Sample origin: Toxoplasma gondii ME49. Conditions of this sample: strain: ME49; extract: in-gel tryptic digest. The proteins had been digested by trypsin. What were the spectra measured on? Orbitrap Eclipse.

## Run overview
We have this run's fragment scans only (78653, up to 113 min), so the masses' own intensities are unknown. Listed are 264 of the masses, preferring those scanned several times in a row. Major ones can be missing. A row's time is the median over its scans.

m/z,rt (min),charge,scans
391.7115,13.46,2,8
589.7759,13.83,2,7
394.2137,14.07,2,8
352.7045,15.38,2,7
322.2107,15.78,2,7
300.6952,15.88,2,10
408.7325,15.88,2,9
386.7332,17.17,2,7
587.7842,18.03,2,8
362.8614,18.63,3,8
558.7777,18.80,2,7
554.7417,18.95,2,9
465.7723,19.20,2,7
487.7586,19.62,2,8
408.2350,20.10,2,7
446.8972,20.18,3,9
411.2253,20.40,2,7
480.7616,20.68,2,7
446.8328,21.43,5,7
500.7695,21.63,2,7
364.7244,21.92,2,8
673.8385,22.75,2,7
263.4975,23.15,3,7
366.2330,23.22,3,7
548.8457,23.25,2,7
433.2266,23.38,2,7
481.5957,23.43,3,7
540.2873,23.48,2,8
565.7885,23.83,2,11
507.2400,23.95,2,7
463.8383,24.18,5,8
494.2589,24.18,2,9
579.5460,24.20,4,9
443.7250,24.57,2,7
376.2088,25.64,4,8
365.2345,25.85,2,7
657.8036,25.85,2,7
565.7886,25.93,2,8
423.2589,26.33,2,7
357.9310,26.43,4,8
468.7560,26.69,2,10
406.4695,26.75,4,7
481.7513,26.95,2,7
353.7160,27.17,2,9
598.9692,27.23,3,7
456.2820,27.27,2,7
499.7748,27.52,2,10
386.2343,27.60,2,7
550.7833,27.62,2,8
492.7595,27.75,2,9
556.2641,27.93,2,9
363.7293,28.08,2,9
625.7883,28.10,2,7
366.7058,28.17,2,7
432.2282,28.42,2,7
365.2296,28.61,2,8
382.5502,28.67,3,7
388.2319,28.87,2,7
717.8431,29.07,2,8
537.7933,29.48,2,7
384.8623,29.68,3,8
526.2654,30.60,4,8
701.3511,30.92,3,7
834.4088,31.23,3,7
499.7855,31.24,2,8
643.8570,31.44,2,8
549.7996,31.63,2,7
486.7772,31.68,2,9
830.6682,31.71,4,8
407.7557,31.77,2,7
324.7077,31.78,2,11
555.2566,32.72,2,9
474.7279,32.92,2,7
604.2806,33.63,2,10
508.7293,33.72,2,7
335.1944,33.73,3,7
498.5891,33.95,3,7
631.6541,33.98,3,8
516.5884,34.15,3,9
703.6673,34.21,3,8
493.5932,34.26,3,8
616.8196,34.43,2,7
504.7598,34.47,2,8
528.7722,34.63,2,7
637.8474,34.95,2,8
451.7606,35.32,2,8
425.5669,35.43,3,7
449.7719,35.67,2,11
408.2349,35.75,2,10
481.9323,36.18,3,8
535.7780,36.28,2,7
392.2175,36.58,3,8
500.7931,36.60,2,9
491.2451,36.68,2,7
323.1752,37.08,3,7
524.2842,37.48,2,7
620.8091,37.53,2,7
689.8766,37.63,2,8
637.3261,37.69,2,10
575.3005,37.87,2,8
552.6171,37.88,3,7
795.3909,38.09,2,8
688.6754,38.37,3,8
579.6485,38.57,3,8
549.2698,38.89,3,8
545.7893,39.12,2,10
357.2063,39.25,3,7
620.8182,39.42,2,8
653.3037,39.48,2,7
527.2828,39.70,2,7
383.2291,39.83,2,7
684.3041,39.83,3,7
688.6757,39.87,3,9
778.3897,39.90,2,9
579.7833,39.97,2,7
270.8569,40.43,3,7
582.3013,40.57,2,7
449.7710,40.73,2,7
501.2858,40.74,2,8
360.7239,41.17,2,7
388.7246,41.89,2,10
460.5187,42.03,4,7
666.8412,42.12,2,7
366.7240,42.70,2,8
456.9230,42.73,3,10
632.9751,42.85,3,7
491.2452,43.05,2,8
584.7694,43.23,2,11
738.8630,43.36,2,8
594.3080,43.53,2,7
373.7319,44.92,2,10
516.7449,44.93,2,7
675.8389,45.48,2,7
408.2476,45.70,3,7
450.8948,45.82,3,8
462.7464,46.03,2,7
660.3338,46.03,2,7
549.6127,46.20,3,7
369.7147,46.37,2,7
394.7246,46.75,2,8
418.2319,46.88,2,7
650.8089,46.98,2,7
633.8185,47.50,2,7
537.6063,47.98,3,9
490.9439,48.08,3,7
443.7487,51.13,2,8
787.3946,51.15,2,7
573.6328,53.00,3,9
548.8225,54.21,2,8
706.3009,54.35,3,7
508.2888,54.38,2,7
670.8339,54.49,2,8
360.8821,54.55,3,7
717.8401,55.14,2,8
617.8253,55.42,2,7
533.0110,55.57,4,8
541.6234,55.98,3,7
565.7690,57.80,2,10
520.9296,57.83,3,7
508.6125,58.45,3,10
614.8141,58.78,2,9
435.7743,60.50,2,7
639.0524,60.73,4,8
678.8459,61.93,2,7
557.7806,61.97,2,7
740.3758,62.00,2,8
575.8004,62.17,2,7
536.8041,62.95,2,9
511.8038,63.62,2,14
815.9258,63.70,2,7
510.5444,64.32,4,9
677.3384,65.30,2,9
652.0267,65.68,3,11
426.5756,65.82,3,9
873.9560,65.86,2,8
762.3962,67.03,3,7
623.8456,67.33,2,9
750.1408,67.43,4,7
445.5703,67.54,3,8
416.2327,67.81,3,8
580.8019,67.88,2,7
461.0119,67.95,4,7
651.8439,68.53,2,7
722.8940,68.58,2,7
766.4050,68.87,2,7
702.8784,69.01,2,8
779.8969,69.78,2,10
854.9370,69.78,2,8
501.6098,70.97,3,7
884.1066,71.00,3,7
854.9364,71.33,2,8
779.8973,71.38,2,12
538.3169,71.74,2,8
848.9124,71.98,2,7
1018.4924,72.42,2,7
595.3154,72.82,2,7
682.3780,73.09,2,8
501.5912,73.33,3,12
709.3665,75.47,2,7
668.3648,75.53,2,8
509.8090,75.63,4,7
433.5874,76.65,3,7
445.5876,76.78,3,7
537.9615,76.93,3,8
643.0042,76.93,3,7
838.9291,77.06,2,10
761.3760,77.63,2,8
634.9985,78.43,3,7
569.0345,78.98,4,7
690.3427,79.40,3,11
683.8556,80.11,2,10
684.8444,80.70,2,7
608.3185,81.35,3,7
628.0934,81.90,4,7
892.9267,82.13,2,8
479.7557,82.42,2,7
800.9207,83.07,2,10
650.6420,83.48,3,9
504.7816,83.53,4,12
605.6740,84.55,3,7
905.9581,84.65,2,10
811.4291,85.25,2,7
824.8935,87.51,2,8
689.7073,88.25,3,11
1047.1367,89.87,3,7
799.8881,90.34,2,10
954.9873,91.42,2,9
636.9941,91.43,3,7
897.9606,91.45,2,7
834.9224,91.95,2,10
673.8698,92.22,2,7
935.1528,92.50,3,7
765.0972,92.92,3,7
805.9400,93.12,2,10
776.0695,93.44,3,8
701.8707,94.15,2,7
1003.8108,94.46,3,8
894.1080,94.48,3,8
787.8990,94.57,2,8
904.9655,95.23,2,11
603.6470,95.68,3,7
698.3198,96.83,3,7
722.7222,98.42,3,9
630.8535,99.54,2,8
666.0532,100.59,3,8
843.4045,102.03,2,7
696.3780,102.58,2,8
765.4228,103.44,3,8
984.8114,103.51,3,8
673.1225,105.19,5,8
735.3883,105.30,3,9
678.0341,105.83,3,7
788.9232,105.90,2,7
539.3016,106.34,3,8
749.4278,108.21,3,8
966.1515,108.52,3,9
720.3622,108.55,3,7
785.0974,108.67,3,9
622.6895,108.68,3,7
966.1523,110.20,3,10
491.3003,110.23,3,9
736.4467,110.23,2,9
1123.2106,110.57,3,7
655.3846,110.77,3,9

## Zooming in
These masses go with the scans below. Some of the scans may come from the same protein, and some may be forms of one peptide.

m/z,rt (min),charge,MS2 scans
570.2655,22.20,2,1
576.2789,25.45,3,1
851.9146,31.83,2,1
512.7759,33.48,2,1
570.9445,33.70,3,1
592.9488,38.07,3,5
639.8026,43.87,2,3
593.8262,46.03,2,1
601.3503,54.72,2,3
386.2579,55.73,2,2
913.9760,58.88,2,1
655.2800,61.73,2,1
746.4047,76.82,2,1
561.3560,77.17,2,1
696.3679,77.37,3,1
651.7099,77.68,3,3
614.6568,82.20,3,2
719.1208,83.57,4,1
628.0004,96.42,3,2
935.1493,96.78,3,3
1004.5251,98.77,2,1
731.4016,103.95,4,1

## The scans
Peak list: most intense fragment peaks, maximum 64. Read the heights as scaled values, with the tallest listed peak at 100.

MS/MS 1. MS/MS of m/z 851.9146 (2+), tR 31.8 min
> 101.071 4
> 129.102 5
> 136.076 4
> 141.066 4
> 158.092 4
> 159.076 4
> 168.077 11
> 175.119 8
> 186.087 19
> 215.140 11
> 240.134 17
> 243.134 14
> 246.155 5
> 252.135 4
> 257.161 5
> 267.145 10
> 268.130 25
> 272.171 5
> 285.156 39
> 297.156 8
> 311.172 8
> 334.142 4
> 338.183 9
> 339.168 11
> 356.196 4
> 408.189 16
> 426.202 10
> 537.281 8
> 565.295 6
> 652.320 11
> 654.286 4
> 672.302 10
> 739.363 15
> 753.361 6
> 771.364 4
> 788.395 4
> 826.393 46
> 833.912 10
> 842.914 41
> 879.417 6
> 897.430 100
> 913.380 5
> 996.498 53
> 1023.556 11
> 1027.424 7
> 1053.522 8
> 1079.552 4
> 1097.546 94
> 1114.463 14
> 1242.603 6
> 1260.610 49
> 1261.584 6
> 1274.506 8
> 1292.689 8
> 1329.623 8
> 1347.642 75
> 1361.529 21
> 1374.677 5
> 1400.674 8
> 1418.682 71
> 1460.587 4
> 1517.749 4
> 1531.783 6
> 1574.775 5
Peaks accounted for: a1 101.071; immonium Y 136.076; int. AS-H2O 141.066; a2 158.092; int. AS 159.076; b2-H2O 168.077; y1 175.119; b2 186.087; a3 257.161; b3-H2O 267.145; b3-NH3 268.130; b3 285.156; b4-H2O 338.183; b4-NH3 339.168; b4 356.196; b5-NH3 426.202; y5 565.295; y7 739.363; b8-H2O 788.395; y8 826.393; p-H2O++ 842.914; y9-H2O 879.417; y9 897.430; y10 996.498; y11 1097.546; y12-H2O 1242.603; y12 1260.610; y13-H2O 1329.623; y13 1347.642; y14-H2O 1400.674; y14 1418.682; y15 1517.749; y16 1574.775
Leading candidate: QGVASYTVASSSTTTSR (high, 99%)
Protein: TLC domain-containing protein (TGRH88_028650, A0A7J6K7W6)
Likely interfering peptide: ELVSC(cam)SNC(cam)TDYQAR (2+, m/z 851.86): b2 243.134; y2 246.155; y4 537.281; y7 913.380; y8 1027.424; y9 1114.463; y11 1361.529; y12 1460.587

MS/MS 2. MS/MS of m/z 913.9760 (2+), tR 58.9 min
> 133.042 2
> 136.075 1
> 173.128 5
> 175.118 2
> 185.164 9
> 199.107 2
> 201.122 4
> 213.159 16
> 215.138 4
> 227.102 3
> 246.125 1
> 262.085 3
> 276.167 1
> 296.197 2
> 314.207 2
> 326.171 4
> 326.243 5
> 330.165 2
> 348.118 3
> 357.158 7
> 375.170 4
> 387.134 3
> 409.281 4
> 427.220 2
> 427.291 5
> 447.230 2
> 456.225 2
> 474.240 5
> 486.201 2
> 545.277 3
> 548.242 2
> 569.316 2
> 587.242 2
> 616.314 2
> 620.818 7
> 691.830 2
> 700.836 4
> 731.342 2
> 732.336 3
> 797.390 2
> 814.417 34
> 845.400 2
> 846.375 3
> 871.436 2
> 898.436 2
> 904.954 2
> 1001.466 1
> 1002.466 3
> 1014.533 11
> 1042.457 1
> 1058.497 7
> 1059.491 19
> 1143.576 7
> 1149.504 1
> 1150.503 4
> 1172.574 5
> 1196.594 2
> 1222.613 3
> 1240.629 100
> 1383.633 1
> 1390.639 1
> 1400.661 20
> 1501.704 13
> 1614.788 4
Peaks accounted for: immonium C(cam) 133.042; int. VT-CO 173.128; y1 175.118; a2 185.164; int. TP 199.107; int. VT 201.122; b2 213.159; int. LT 215.138; int. PE 227.102; int. TC(cam) 262.085; int. VLT-H2O 296.197; int. VLT 314.207; int. PEV 326.171; b3 326.243; int. EVT 330.165; int. LTC(cam)-H2O 357.158; int. LTC(cam) 375.170; int. C(cam)PE 387.134; b4-H2O 409.281; int. PEVT 427.220; b4 427.291; y4 474.240; int. C(cam)PEV 486.201; y5 545.277; b5-H2O 569.316; y6 616.314; y12++ 620.818; y13-H2O++ 691.830; y13++ 700.836; y8-NH3 797.390; y8 814.417; y9-NH3 898.436; y10 1014.533; y11 1143.576; y12-H2O 1222.613; y12 1240.629; y13-NH3 1383.633; y13 1400.661; y14 1501.704; y15 1614.788
Leading candidate: IVLTC(cam)PEVTPTAAGQNR (high, 99%)
Protein: Transmembrane protein (TGME49_230510, A0A125YP30)

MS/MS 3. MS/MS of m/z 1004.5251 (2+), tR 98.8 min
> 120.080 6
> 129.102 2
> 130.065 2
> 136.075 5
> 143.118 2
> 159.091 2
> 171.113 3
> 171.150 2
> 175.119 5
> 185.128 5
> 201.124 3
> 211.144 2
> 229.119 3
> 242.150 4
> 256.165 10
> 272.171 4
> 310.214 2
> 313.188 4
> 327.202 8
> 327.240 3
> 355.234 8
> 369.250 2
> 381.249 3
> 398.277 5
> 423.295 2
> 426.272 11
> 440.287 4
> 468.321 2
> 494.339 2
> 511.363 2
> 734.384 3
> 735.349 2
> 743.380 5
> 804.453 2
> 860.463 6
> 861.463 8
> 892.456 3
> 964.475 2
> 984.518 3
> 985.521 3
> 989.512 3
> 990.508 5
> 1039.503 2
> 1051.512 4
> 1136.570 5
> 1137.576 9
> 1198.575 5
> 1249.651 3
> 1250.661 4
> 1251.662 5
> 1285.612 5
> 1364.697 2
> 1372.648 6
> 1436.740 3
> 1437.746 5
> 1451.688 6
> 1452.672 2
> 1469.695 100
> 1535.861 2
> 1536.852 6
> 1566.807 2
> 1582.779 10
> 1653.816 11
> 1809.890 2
Peaks accounted for: immonium F 120.080; int. AV-CO 143.118; int. AV 171.113; y1 175.119; b2 185.128; int. SL 201.124; int. LP 211.144; int. AVA 242.150; b3 256.165; a4 327.240; b4 355.234; int. VALP 381.249; a5 398.277; b5 426.272; y6 734.384; y13++ 735.349; y8 964.475; y9 1051.512; y10 1198.575; y11 1285.612; y12 1372.648; y13-H2O 1451.688; y13-NH3 1452.672; y13 1469.695; y14 1582.779; y15 1653.816
Leading candidate: ALAVALPSSFSTEEMSLVR (high, 99%)
Protein: Tetratricopeptide repeat-containing protein (TGME49_294898, A0A125YRM8)

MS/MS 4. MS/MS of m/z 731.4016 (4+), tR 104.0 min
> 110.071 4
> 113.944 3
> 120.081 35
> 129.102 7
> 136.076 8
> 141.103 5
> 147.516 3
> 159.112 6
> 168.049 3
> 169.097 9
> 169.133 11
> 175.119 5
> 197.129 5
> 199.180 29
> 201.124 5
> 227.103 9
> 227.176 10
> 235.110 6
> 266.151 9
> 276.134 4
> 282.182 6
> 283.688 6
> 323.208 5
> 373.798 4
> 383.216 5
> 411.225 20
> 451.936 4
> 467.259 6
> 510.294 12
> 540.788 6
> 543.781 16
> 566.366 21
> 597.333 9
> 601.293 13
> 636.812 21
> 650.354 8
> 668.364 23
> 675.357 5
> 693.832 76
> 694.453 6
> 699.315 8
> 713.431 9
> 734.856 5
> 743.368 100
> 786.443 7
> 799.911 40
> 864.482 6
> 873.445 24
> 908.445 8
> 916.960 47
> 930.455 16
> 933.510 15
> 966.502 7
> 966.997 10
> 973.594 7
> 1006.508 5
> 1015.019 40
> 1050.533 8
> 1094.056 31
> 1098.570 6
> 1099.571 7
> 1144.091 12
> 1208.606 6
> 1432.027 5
Peaks accounted for: immonium F 120.081; int. PA-CO 141.103; int. PA 169.097; int. PV-CO 169.133; y1 175.119; int. PV 197.129; a2 199.180; b2 227.176; int. SF 235.110; int. IPA 282.182; int. PALE 411.225; int. PALEV 510.294; y10++ 543.781; y11++ 601.293; y12++ 636.812; y13++ 693.832; y14-NH3++ 734.856; y14++ 743.368; y15++ 799.911; y16++ 873.445; y17-NH3++ 908.445; y17++ 916.960; y9 930.455; y18++ 966.502; y18++ iso1 966.997; y19-NH3++ 1006.508; y19++ 1015.019; y20++ 1050.533; y21++ 1094.056
Leading candidate: LIPALEVSAPVSFLVNADRPGSPSAVC(cam)R (fairly high, 90%)
Protein: Transmembrane protein (TGME49_230510, A0A125YP30)

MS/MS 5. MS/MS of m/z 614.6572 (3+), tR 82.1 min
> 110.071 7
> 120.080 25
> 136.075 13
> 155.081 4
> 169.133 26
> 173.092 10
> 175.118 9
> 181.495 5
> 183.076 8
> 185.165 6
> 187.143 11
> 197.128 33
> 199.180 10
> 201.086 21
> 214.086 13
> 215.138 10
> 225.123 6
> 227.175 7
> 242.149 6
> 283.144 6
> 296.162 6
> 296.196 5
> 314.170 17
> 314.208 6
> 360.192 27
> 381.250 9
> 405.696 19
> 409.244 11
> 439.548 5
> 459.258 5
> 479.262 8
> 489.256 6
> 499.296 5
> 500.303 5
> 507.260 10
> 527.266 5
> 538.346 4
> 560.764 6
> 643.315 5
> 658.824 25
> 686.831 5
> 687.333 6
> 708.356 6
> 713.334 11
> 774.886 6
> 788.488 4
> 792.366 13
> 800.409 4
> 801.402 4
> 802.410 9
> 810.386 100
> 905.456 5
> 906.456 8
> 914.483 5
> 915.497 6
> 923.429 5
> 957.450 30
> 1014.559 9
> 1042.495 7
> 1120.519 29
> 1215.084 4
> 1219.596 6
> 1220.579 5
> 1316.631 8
Peaks accounted for: immonium H 110.071; immonium F 120.080; immonium Y 136.075; int. PG 155.081; int. VP-CO 169.133; a2 173.092; y1 175.118; b2-H2O 183.076; int. VP 197.128; int. LI-CO 199.180; b2 201.086; int. LI 227.175; b3-H2O 296.162; int. VPV 296.196; b3 314.170; int. PVY 360.192; y7++ 405.696; b4-H2O 409.244; int. VPVY 459.258; int. PVYF 507.260; y4 527.266; y9++ 560.764; y11++ 658.824; y12++ 708.356; y6 713.334; y7-H2O 792.366; y7 810.386; y8 957.450; b9-H2O 1014.559; y9 1120.519; y10 1219.596; y11 1316.631
Leading candidate: EALIVPVYFPGESQHR (high, 99%)
Protein: Transmembrane protein (TGME49_230510, A0A125YP30)

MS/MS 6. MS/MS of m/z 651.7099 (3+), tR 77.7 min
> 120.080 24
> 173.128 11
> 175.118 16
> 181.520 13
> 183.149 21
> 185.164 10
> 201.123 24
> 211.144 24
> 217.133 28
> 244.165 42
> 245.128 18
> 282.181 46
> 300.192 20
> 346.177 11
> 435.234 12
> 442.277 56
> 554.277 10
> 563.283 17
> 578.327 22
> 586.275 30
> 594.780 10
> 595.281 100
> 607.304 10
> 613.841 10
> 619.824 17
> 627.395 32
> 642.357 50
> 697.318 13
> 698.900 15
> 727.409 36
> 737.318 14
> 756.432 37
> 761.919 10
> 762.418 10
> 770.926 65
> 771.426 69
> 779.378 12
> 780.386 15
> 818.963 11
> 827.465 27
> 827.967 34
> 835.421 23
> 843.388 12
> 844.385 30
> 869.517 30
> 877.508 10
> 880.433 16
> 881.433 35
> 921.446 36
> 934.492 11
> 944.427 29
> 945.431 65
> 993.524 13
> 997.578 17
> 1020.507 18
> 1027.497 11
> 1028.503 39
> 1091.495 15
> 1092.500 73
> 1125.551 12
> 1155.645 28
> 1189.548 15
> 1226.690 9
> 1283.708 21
Peaks accounted for: a2 173.128; y1 175.118; b2 201.123; b3-H2O 282.181; b3 300.192; y4 442.277; y11++ 578.327; y12++ 613.841; y6 627.395; y13++ 642.357; y14++ 698.900; y15++ 727.409; y7 756.432; y16-H2O++ 761.919; y16-NH3++ 762.418; y16++ 770.926; y16++ iso1 771.426; y17-NH3++ 818.963; y17++ 827.465; y17++ iso1 827.967; y8 869.517; y9 997.578; y11 1155.645; y12 1226.690; y13 1283.708
Leading candidate: LSVLSGLGAGTQLEGKPLGR (high, 99%)
Protein: Transmembrane protein (TGME49_230510, A0A125YP30)
Likely interfering peptide: AIGHIGQEDVVDITFDPK (3+, m/z 652.00): y2 244.165; y5 607.304; y7 835.421; b9 921.446; y8 934.492; b10 1020.507

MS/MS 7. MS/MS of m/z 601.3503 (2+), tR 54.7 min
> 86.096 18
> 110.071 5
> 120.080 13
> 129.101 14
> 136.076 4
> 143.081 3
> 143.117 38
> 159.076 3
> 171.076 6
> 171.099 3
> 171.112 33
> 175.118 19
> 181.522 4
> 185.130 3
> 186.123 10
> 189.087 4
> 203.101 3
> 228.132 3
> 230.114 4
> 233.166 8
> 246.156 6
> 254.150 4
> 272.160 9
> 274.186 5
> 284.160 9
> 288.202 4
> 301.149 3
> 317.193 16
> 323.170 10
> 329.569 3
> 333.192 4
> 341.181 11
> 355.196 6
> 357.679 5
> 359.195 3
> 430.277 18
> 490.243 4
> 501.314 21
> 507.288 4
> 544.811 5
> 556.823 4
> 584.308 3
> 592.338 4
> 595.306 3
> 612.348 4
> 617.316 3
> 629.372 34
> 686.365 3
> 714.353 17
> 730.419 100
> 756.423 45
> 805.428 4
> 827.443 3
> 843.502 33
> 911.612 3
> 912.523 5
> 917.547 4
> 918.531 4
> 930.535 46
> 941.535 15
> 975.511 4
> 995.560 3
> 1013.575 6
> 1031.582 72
Peaks accounted for: immonium L/I 86.096; int. AA 143.081; a2 143.117; int. TS-H2O 171.076; b2 171.112; y1 175.118; int. AI 185.130; int. TS 189.087; int. TQ 230.114; y2 246.156; b3-H2O 254.150; b3 272.160; int. TQA 301.149; y3 317.193; b4-H2O 341.181; b4 359.195; y4 430.277; y5 501.314; y10-H2O++ 507.288; y11-H2O++ 556.823; p-H2O++ 592.338; y6-NH3 612.348; y6 629.372; y7 730.419; y8 843.502; y9-H2O 912.523; y9 930.535; y10-H2O 1013.575; y10 1031.582
Leading candidate: AVTSLTQAIAAR (high, 99%)
Protein: Uncharacterized protein (TGME49_203760, S8F5U9)

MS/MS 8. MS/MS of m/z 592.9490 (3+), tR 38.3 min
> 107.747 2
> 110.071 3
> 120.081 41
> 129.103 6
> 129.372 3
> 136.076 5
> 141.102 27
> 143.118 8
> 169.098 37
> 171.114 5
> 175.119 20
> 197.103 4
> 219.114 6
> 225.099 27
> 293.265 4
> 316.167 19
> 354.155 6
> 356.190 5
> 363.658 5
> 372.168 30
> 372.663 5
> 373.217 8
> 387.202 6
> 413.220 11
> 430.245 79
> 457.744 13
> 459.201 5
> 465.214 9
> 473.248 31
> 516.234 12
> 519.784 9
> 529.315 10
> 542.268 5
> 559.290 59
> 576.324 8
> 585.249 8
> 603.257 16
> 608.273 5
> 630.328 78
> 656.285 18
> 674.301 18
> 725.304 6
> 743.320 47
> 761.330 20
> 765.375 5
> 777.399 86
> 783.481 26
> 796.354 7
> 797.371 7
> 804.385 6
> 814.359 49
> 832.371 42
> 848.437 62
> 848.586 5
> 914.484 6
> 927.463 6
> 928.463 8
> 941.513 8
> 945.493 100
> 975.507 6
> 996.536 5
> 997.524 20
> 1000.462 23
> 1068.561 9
Peaks accounted for: immonium H 110.071; immonium F 120.081; int. AP-CO 141.102; int. AP 169.098; y1 175.119; a2 197.103; int. AF 219.114; b2 225.099; int. PAF 316.167; b3-H2O 354.155; y3-NH3 356.190; b3 372.168; y3 373.217; y4-NH3 413.220; y4 430.245; b4 459.201; b10++ 465.214; y9++ 473.248; b5 516.234; y5-NH3 542.268; y5 559.290; b6-H2O 585.249; b6 603.257; y6 630.328; b7-H2O 656.285; b7 674.301; b8-H2O 743.320; b8 761.330; y7 777.399; b9-H2O 814.359; b9 832.371; y8 848.437; y9-H2O 927.463; y9-NH3 928.463; y9 945.493; b11 1000.462
Leading candidate: SHFSGSASAPAFAEGPTR (high, 99%)
Protein: Transmembrane protein (TGME49_230510, A0A125YP30)

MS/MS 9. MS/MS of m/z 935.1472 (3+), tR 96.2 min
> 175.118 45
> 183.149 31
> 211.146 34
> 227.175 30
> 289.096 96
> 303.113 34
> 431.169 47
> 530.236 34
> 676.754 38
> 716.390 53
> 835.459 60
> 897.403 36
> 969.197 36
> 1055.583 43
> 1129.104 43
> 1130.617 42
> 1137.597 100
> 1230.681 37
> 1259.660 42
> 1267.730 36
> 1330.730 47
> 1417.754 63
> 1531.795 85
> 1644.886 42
Peaks accounted for: y1 175.118; int. PL-CO 183.149; int. PL 211.146; int. C(cam)Q 289.096; b3 303.113; b4 431.169; b5 530.236; y5 716.390; y20-NH3++ 1129.104; y9 1130.617; y20++ 1137.597; y10 1259.660; y11 1330.730; y12 1417.754; y13 1531.795; y14 1644.886
Leading candidate: AAC(cam)QVPLANAYLNSAESLTLYQHLR (fairly high, 90%)
Protein: Uncharacterized protein (TGME49_203760, S8F5U9)

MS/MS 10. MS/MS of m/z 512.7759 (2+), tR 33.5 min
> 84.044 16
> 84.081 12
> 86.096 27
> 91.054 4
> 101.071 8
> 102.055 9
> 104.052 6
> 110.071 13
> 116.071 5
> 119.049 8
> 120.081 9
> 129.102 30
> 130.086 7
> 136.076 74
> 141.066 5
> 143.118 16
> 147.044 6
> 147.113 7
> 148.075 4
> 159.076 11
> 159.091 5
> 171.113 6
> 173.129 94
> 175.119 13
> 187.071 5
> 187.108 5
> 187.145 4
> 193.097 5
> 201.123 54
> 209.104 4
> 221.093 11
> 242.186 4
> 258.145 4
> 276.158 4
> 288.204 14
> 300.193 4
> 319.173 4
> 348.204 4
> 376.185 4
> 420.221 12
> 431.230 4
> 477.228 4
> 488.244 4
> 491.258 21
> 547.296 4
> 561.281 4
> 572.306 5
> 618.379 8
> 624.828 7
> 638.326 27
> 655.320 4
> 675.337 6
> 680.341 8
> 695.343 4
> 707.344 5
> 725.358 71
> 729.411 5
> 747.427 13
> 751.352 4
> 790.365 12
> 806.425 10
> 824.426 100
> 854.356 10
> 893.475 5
Peaks accounted for: immonium F 120.081; int. GT-H2O 141.066; int. GT 159.076; a2 173.129; y1 175.119; int. VS 187.108; b2 201.123; b3 300.193; y4 420.221; y5 491.258; y6 638.326; y7-H2O 707.344; y7 725.358; y8 824.426
Leading candidate: TVVSFAGTSR (high, 99%)
Protein: Tetratricopeptide repeat-containing protein (TGME49_294898, A0A125YRM8)

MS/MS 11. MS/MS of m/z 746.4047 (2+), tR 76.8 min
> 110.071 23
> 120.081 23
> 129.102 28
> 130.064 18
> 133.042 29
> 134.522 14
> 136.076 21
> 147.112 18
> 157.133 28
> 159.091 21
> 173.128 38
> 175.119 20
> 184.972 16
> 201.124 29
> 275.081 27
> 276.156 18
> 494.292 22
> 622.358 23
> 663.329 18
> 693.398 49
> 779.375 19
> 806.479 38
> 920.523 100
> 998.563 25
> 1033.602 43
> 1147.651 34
Peaks accounted for: y1-H2O 129.102; immonium C(cam) 133.042; immonium Y 136.076; y1 147.112; a2 157.133; int. C(cam)N 275.081; y4 494.292; y5 622.358; y6 693.398; y7 806.479; y8 920.523; y9 1033.602; y10 1147.651
Leading candidate: LAC(cam)NLNLAQAYLK (high, 99%)
Protein: Tetratricopeptide repeat-containing protein (TGME49_294898, A0A125YRM8)

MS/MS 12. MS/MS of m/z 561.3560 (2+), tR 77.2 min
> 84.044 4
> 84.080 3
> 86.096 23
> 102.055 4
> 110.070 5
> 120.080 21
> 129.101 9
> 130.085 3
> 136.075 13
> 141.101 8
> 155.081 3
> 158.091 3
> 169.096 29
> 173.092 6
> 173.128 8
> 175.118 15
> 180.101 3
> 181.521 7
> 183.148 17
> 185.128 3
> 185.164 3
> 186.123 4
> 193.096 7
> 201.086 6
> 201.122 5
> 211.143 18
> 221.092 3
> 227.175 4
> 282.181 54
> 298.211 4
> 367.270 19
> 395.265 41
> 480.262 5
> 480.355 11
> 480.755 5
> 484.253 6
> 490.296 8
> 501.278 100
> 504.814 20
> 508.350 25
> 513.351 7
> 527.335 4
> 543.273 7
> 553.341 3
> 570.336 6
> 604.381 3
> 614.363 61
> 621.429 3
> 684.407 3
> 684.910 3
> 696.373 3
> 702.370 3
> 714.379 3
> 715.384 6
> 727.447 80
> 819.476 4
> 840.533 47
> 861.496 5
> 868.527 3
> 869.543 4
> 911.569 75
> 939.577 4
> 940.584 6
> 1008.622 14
Peaks accounted for: immonium L/I 86.096; int. PA-CO 141.101; y1-NH3 158.091; int. PA 169.096; y1 175.118; a2 183.148; int. AL 185.128; b2 211.143; int. LL 227.175; b3 282.181; int. ALL 298.211; a4 367.270; b4 395.265; a5 480.355; y5-NH3 484.253; y5 501.278; y10++ 504.814; b5 508.350; y6 614.363; b6 621.429; y7 727.447; y8 840.533; y9 911.569; y10 1008.622
Leading candidate: LPALLLPASAR (high, 99%)
Protein: TLC domain-containing protein (TGRH88_028650, A0A7J6K7W6)

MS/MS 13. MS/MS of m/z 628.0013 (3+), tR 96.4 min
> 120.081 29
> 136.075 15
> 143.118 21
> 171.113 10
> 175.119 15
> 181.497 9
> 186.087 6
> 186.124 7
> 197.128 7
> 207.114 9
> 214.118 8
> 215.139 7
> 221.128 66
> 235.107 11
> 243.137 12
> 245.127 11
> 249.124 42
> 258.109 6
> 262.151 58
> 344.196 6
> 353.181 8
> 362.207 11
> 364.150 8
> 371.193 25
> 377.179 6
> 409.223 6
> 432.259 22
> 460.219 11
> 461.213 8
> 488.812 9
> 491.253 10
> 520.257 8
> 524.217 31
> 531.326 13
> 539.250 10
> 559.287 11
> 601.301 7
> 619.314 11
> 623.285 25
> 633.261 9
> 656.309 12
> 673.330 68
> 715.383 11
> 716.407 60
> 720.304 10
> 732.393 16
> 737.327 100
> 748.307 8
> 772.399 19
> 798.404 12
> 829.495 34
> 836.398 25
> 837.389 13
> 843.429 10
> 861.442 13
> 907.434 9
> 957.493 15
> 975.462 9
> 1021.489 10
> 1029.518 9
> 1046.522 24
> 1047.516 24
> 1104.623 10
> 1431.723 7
Peaks accounted for: immonium F 120.081; immonium Y 136.075; a2 143.118; b2 171.113; y1 175.119; y2-NH3 245.127; y2 262.151; y3-NH3 344.196; int. YAE 364.150; y4 432.259; int. PFFQ 520.257; y5 531.326; y7 716.407; y8 829.495; b8-H2O 907.434; y10 1104.623
Leading candidate: AVYAEPFFQLGQVAVSR (high, 99%)
Protein: Uncharacterized protein (TGME49_203760, S8F5U9)
Likely interfering peptide: TFLEQLENAVNVM(ox)DSR (3+, m/z 627.97): b2 249.124; b3 362.207; y3 377.179; b4 491.253; y4 524.217; b5 619.314; y5 623.285; b6 732.393; y6 737.327; y7 836.398; b7 861.442; b9 1046.522

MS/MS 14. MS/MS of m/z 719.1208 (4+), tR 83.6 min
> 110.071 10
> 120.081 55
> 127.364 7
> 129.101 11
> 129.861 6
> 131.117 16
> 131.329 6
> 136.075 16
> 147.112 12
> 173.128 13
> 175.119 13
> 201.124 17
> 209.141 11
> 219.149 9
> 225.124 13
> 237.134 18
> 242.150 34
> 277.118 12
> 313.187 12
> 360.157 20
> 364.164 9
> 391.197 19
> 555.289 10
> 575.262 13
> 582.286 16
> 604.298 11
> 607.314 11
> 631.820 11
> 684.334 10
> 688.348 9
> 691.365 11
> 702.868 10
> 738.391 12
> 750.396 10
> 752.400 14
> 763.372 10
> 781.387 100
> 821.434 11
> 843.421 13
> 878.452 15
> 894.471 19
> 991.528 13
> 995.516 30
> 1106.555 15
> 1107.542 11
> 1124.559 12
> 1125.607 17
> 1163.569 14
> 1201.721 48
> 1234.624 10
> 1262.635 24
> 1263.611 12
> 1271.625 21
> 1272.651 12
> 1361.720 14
Peaks accounted for: immonium H 110.071; immonium F 120.081; y1-H2O 129.101; y1 147.112; y2-NH3 201.124; b2-NH3 225.124; b2 242.150; int. FE 277.118; b3 313.187; int. PEH 364.164; y7++ 391.197; y5 555.289; y6 684.334; b13++ 702.868; b14++ 752.400; y7-H2O 763.372; y7 781.387; y8 894.471; y9 995.516; y10-H2O 1106.555; y10-NH3 1107.542; y10 1124.559; y11 1271.625; y23-NH3++ 1272.651
Leading candidate: LQAALEQEHLVDGVVFETLPEHAEAK (fairly high, 90%)
Protein: Homocysteine s-methyltransferase domain-containing protein (TGME49_257750, A0A125YXD7)

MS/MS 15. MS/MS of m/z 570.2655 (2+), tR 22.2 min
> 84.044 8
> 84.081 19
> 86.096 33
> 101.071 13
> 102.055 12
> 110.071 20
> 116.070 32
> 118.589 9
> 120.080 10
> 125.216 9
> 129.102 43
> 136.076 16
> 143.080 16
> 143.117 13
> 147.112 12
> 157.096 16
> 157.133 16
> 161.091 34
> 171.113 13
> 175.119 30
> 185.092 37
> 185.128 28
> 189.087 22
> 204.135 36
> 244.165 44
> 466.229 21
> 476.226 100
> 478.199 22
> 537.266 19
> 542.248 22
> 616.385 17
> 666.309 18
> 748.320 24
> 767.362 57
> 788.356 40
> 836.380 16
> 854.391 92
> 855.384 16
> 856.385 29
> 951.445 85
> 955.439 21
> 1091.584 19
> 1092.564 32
Peaks accounted for: immonium E-H2O 84.044; immonium K-NH3 84.081; immonium E 102.055; immonium F 120.080; y1-H2O 129.102; y1 147.112; int. PS-CO 157.096; a2 161.091; int. PS 185.092; b2 189.087; y2 204.135; y4 466.229; y9++ 476.226; y5 537.266; y6 666.309; y7 767.362; y8-H2O 836.380; y8 854.391; y9 951.445
Leading candidate: STPSTEAFDGK (high, 99%)
Protein: Tetratricopeptide repeat-containing protein (TGME49_294898, A0A125YRM8)

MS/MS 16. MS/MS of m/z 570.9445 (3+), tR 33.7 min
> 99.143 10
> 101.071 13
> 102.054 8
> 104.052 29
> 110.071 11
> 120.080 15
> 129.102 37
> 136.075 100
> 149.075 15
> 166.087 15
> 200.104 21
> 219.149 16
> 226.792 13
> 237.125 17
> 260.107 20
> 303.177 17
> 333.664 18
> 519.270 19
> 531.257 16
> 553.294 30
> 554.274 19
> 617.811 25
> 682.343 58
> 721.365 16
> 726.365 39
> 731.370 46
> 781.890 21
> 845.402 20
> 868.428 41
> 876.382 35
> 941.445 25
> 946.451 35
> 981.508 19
Peaks accounted for: immonium Q 101.071; immonium E 102.054; immonium M 104.052; immonium H 110.071; int. QA 200.104; b2 260.107; y2 303.177; y10-H2O++ 553.294; y11-NH3++ 617.811; y12-NH3++ 682.343; y13++ 726.365; y6 731.370; y14-NH3++ 781.890; y7 868.428; y8 981.508
Leading candidate: MQAEQAALHAEVEQR (fairly high, 90%)
Protein: TLC domain-containing protein (TGRH88_028650, A0A7J6K7W6)

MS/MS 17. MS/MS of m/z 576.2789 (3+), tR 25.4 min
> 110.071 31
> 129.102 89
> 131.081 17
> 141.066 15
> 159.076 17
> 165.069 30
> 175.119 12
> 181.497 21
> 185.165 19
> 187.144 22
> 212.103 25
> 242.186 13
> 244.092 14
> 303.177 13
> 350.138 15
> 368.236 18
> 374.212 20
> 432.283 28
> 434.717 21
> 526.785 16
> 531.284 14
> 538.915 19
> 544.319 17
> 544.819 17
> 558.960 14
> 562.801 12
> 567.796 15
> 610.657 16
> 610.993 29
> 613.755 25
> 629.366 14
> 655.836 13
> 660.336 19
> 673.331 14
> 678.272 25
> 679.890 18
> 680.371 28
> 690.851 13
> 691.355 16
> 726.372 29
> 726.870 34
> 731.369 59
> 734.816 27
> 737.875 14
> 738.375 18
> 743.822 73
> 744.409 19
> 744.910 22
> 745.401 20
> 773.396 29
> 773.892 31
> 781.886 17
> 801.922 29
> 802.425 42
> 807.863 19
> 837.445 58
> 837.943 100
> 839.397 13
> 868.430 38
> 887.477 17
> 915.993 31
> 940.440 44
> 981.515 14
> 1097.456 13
Relative to scan 16, the neutral mass is about 16.00 Da heavier. Shared peaks include that scan's y2, y6, y7, y8 and y13++.
Peaks accounted for: immonium H 110.071; y1 175.119; b2-CH4SO 212.103; y2 303.177; y7++ 434.717; y9++ 526.785; y4 531.284; y5 660.336; y12++ 690.851; y12++ iso1 691.355; y13++ 726.372; y13++ iso1 726.870; y6 731.369; y14-NH3++ 781.886; y7 868.430; y8 981.515
Leading candidate: M(ox)QAEQAALHAEVEQR (high, 99%)
Protein: TLC domain-containing protein (TGRH88_028650, A0A7J6K7W6)

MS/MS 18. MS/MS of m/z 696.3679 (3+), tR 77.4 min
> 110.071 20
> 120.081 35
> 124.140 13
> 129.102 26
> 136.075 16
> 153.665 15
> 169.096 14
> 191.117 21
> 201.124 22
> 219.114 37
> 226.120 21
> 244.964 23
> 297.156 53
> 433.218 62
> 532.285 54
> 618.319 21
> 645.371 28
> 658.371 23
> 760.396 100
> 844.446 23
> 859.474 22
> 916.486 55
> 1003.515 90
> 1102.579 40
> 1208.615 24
Peaks accounted for: immonium F 120.081; int. AP 169.096; a2 191.117; b2 219.114; int. PAQ 297.156; y5 433.218; y6 532.285; b7 618.319; y7 645.371; y8 760.396; y9 859.474; y10 916.486; y11 1003.515; y12 1102.579
Leading candidate: AFATAGVAPAQVSGVDIVGGGSR (fairly high, 90%)
Protein: Tetratricopeptide repeat-containing protein (TGME49_294898, A0A125YRM8)

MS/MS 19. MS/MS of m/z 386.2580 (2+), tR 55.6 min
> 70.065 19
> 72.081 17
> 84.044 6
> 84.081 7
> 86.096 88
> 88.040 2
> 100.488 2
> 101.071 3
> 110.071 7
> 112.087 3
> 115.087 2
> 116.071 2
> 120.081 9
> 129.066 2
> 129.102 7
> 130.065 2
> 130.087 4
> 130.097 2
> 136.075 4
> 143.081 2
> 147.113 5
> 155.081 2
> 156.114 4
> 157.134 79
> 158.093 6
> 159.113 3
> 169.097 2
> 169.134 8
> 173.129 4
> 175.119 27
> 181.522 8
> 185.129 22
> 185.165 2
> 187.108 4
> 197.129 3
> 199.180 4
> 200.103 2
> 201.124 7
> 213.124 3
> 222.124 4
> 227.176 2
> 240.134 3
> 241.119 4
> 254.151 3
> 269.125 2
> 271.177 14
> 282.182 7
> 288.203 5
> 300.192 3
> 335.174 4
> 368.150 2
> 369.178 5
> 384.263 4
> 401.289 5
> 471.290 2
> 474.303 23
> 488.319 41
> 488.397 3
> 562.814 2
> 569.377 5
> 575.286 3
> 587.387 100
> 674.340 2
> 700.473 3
Peaks accounted for: immonium V 72.081; immonium L/I 86.096; immonium R-NH3 112.087; a2 157.134; y1-NH3 158.093; int. VS-CO 159.113; int. VS-H2O 169.097; int. SL-CO 173.129; y1 175.119; b2 185.129; int. VS 187.108; int. LL-CO 199.180; int. SL 201.124; int. LL 227.176; y2-NH3 271.177; int. IVS-H2O 282.182; y2 288.203; int. IVS 300.192; y3-NH3 384.263; y3 401.289; y4-NH3 471.290; y4 488.319; y5-H2O 569.377; y5 587.387; y6 700.473
Leading candidate: AIVSLLR (medium, 70%); or ALVSLLR (very low, 25%)
The sequence fits with Ile and with Leu.
Protein: Homocysteine s-methyltransferase domain-containing protein (TGME49_257750, A0A125YXD7)

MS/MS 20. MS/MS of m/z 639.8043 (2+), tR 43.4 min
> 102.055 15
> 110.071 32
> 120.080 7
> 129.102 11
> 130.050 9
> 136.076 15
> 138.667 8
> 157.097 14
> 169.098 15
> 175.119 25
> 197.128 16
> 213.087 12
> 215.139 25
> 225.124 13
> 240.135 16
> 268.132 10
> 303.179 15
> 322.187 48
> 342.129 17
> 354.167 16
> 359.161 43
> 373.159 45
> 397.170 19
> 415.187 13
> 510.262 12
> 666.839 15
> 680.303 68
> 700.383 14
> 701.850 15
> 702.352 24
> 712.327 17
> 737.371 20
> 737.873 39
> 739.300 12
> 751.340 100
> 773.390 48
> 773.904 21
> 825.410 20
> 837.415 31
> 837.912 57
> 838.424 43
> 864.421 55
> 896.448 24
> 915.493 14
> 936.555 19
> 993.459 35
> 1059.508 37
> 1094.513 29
Peaks accounted for: immonium E 102.055; immonium F 120.080; a2 157.097; y1 175.119; b3-H2O 268.132; y2 322.187; b4-H2O 397.170; b4 415.187; b5-H2O 510.262; y6 680.303; y7 751.340; y8 864.421; y9 993.459; y10 1094.513
Leading candidate: SPTELAGGEDFR (high, 99%)
Protein: Homocysteine s-methyltransferase domain-containing protein (TGME49_257750, A0A125YXD7)

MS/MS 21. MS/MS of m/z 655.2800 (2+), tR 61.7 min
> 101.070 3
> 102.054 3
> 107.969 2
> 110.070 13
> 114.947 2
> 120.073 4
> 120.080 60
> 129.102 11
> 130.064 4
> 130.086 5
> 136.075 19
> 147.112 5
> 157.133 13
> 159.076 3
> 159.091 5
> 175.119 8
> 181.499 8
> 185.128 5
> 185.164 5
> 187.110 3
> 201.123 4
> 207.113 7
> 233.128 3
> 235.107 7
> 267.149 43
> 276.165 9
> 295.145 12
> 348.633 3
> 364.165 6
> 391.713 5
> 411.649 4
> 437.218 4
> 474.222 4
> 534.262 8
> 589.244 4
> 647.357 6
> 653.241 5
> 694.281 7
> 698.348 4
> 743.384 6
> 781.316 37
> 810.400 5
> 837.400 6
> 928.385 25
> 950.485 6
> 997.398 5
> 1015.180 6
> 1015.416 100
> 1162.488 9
Peaks accounted for: immonium E 102.054; immonium F 120.080; y1 175.119; int. FS-CO 207.113; int. FS 235.107; a2 267.149; y2 276.165; b2 295.145; b3-H2O 364.165; y4 534.262; y5 694.281; y6 781.316; y7 928.385; y8-H2O 997.398; y8 1015.416; y9 1162.488
Leading candidate: FFSFSC(cam)EETR (high, 99%)
Protein: TLC domain-containing protein (TGRH88_028650, A0A7J6K7W6)

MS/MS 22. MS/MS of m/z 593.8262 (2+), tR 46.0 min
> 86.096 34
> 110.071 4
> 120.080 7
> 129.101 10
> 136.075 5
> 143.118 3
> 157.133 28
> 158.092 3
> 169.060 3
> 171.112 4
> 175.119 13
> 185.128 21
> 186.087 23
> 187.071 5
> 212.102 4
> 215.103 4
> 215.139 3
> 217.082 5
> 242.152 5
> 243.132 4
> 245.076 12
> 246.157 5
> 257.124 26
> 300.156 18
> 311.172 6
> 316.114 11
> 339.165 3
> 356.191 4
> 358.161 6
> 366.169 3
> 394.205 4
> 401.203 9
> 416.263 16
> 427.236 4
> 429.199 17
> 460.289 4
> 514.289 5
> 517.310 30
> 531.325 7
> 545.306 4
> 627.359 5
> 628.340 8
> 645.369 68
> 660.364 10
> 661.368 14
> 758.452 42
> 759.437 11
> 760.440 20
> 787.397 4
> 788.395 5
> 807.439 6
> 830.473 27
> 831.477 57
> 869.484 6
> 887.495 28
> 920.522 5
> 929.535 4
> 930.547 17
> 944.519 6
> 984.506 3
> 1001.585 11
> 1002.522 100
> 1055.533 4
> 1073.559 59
Peaks accounted for: immonium L/I 86.096; a2 157.133; y1-NH3 158.092; y1 175.119; b2 185.128; int. AD 187.071; int. LE-CO 215.139; int. GAL 242.152; int. LE 243.132; y2 246.157; b3 300.156; b4-H2O 339.165; int. EALS 401.203; y5 517.310; y6-H2O 628.340; y7 759.437; y8 830.473; y9-H2O 869.484; y9 887.495; y10-H2O 984.506; y10 1002.522; y11 1073.559
Leading candidate: LADGALEALSAR (high, 99%)
Protein: Tetratricopeptide repeat-containing protein (TGME49_294898, A0A125YRM8)
Likely interfering peptide: ANAVAVEAAITR (2+, m/z 593.33): b2 186.087; b3 257.124; b4 356.191; y4 460.289; y5 531.325; y6 660.364

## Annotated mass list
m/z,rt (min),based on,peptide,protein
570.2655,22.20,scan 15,STPSTEAFDGK,Tetratricopeptide repeat-containing protein (A0A125YRM8)
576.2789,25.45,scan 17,M(ox)QAEQAALHAEVEQR,TLC domain-containing protein (A0A7J6K7W6)
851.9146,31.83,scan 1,QGVASYTVASSSTTTSR,TLC domain-containing protein (A0A7J6K7W6)
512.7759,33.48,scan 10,TVVSFAGTSR,Tetratricopeptide repeat-containing protein (A0A125YRM8)
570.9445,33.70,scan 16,MQAEQAALHAEVEQR,TLC domain-containing protein (A0A7J6K7W6)
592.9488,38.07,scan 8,SHFSGSASAPAFAEGPTR,Transmembrane protein (A0A125YP30)
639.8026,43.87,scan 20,SPTELAGGEDFR,Homocysteine s-methyltransferase domain-containing protein (A0A125YXD7)
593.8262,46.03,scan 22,LADGALEALSAR,Tetratricopeptide repeat-containing protein (A0A125YRM8)
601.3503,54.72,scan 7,AVTSLTQAIAAR,Uncharacterized protein (S8F5U9)
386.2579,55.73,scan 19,AIVSLLR (I or L uncertain),Homocysteine s-methyltransferase domain-containing protein (A0A125YXD7)
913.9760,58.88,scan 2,IVLTC(cam)PEVTPTAAGQNR,Transmembrane protein (A0A125YP30)
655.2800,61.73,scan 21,FFSFSC(cam)EETR,TLC domain-containing protein (A0A7J6K7W6)
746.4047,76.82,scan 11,LAC(cam)NLNLAQAYLK,Tetratricopeptide repeat-containing protein (A0A125YRM8)
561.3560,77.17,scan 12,LPALLLPASAR,TLC domain-containing protein (A0A7J6K7W6)
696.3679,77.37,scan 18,AFATAGVAPAQVSGVDIVGGGSR,Tetratricopeptide repeat-containing protein (A0A125YRM8)
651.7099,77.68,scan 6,LSVLSGLGAGTQLEGKPLGR,Transmembrane protein (A0A125YP30)
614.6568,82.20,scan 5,EALIVPVYFPGESQHR,Transmembrane protein (A0A125YP30)
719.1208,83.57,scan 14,LQAALEQEHLVDGVVFETLPEHAEAK,Homocysteine s-methyltransferase domain-containing protein (A0A125YXD7)
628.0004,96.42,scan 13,AVYAEPFFQLGQVAVSR,Uncharacterized protein (S8F5U9)
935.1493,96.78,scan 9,AAC(cam)QVPLANAYLNSAESLTLYQHLR,Uncharacterized protein (S8F5U9)
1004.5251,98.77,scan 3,ALAVALPSSFSTEEMSLVR,Tetratricopeptide repeat-containing protein (A0A125YRM8)
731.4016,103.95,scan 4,LIPALEVSAPVSFLVNADRPGSPSAVC(cam)R,Transmembrane protein (A0A125YP30)

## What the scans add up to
- Scans 1, 12, 16, 17 and 21: 4 peptides of TLC domain-containing protein (TGRH88_028650, A0A7J6K7W6). These scans cover residues 67-76, 113-123, 154-170 and 259-273 of its 487 residues.
- Scans 2, 4, 5, 6 and 8: 5 peptides of Transmembrane protein (TGME49_230510, A0A125YP30). These scans cover residues 46-65, 84-101, 161-188, 244-260 and 282-297 of its 372 residues.
- Scans 3, 10, 11, 15, 18 and 22: 6 peptides of Tetratricopeptide repeat-containing protein (TGME49_294898, A0A125YRM8). These scans cover residues 93-103, 187-196, 204-222, 451-473, 529-540 and 715-727 of its 827 residues.
- Scans 7, 9 and 13: 3 peptides of Uncharacterized protein (TGME49_203760, S8F5U9). These scans cover residues 256-267, 740-764 and 906-922 of its 1396 residues.
- Scans 14, 19 and 20: 3 peptides of Homocysteine s-methyltransferase domain-containing protein (TGME49_257750, A0A125YXD7). These scans cover residues 191-223 and 240-251 of its 434 residues.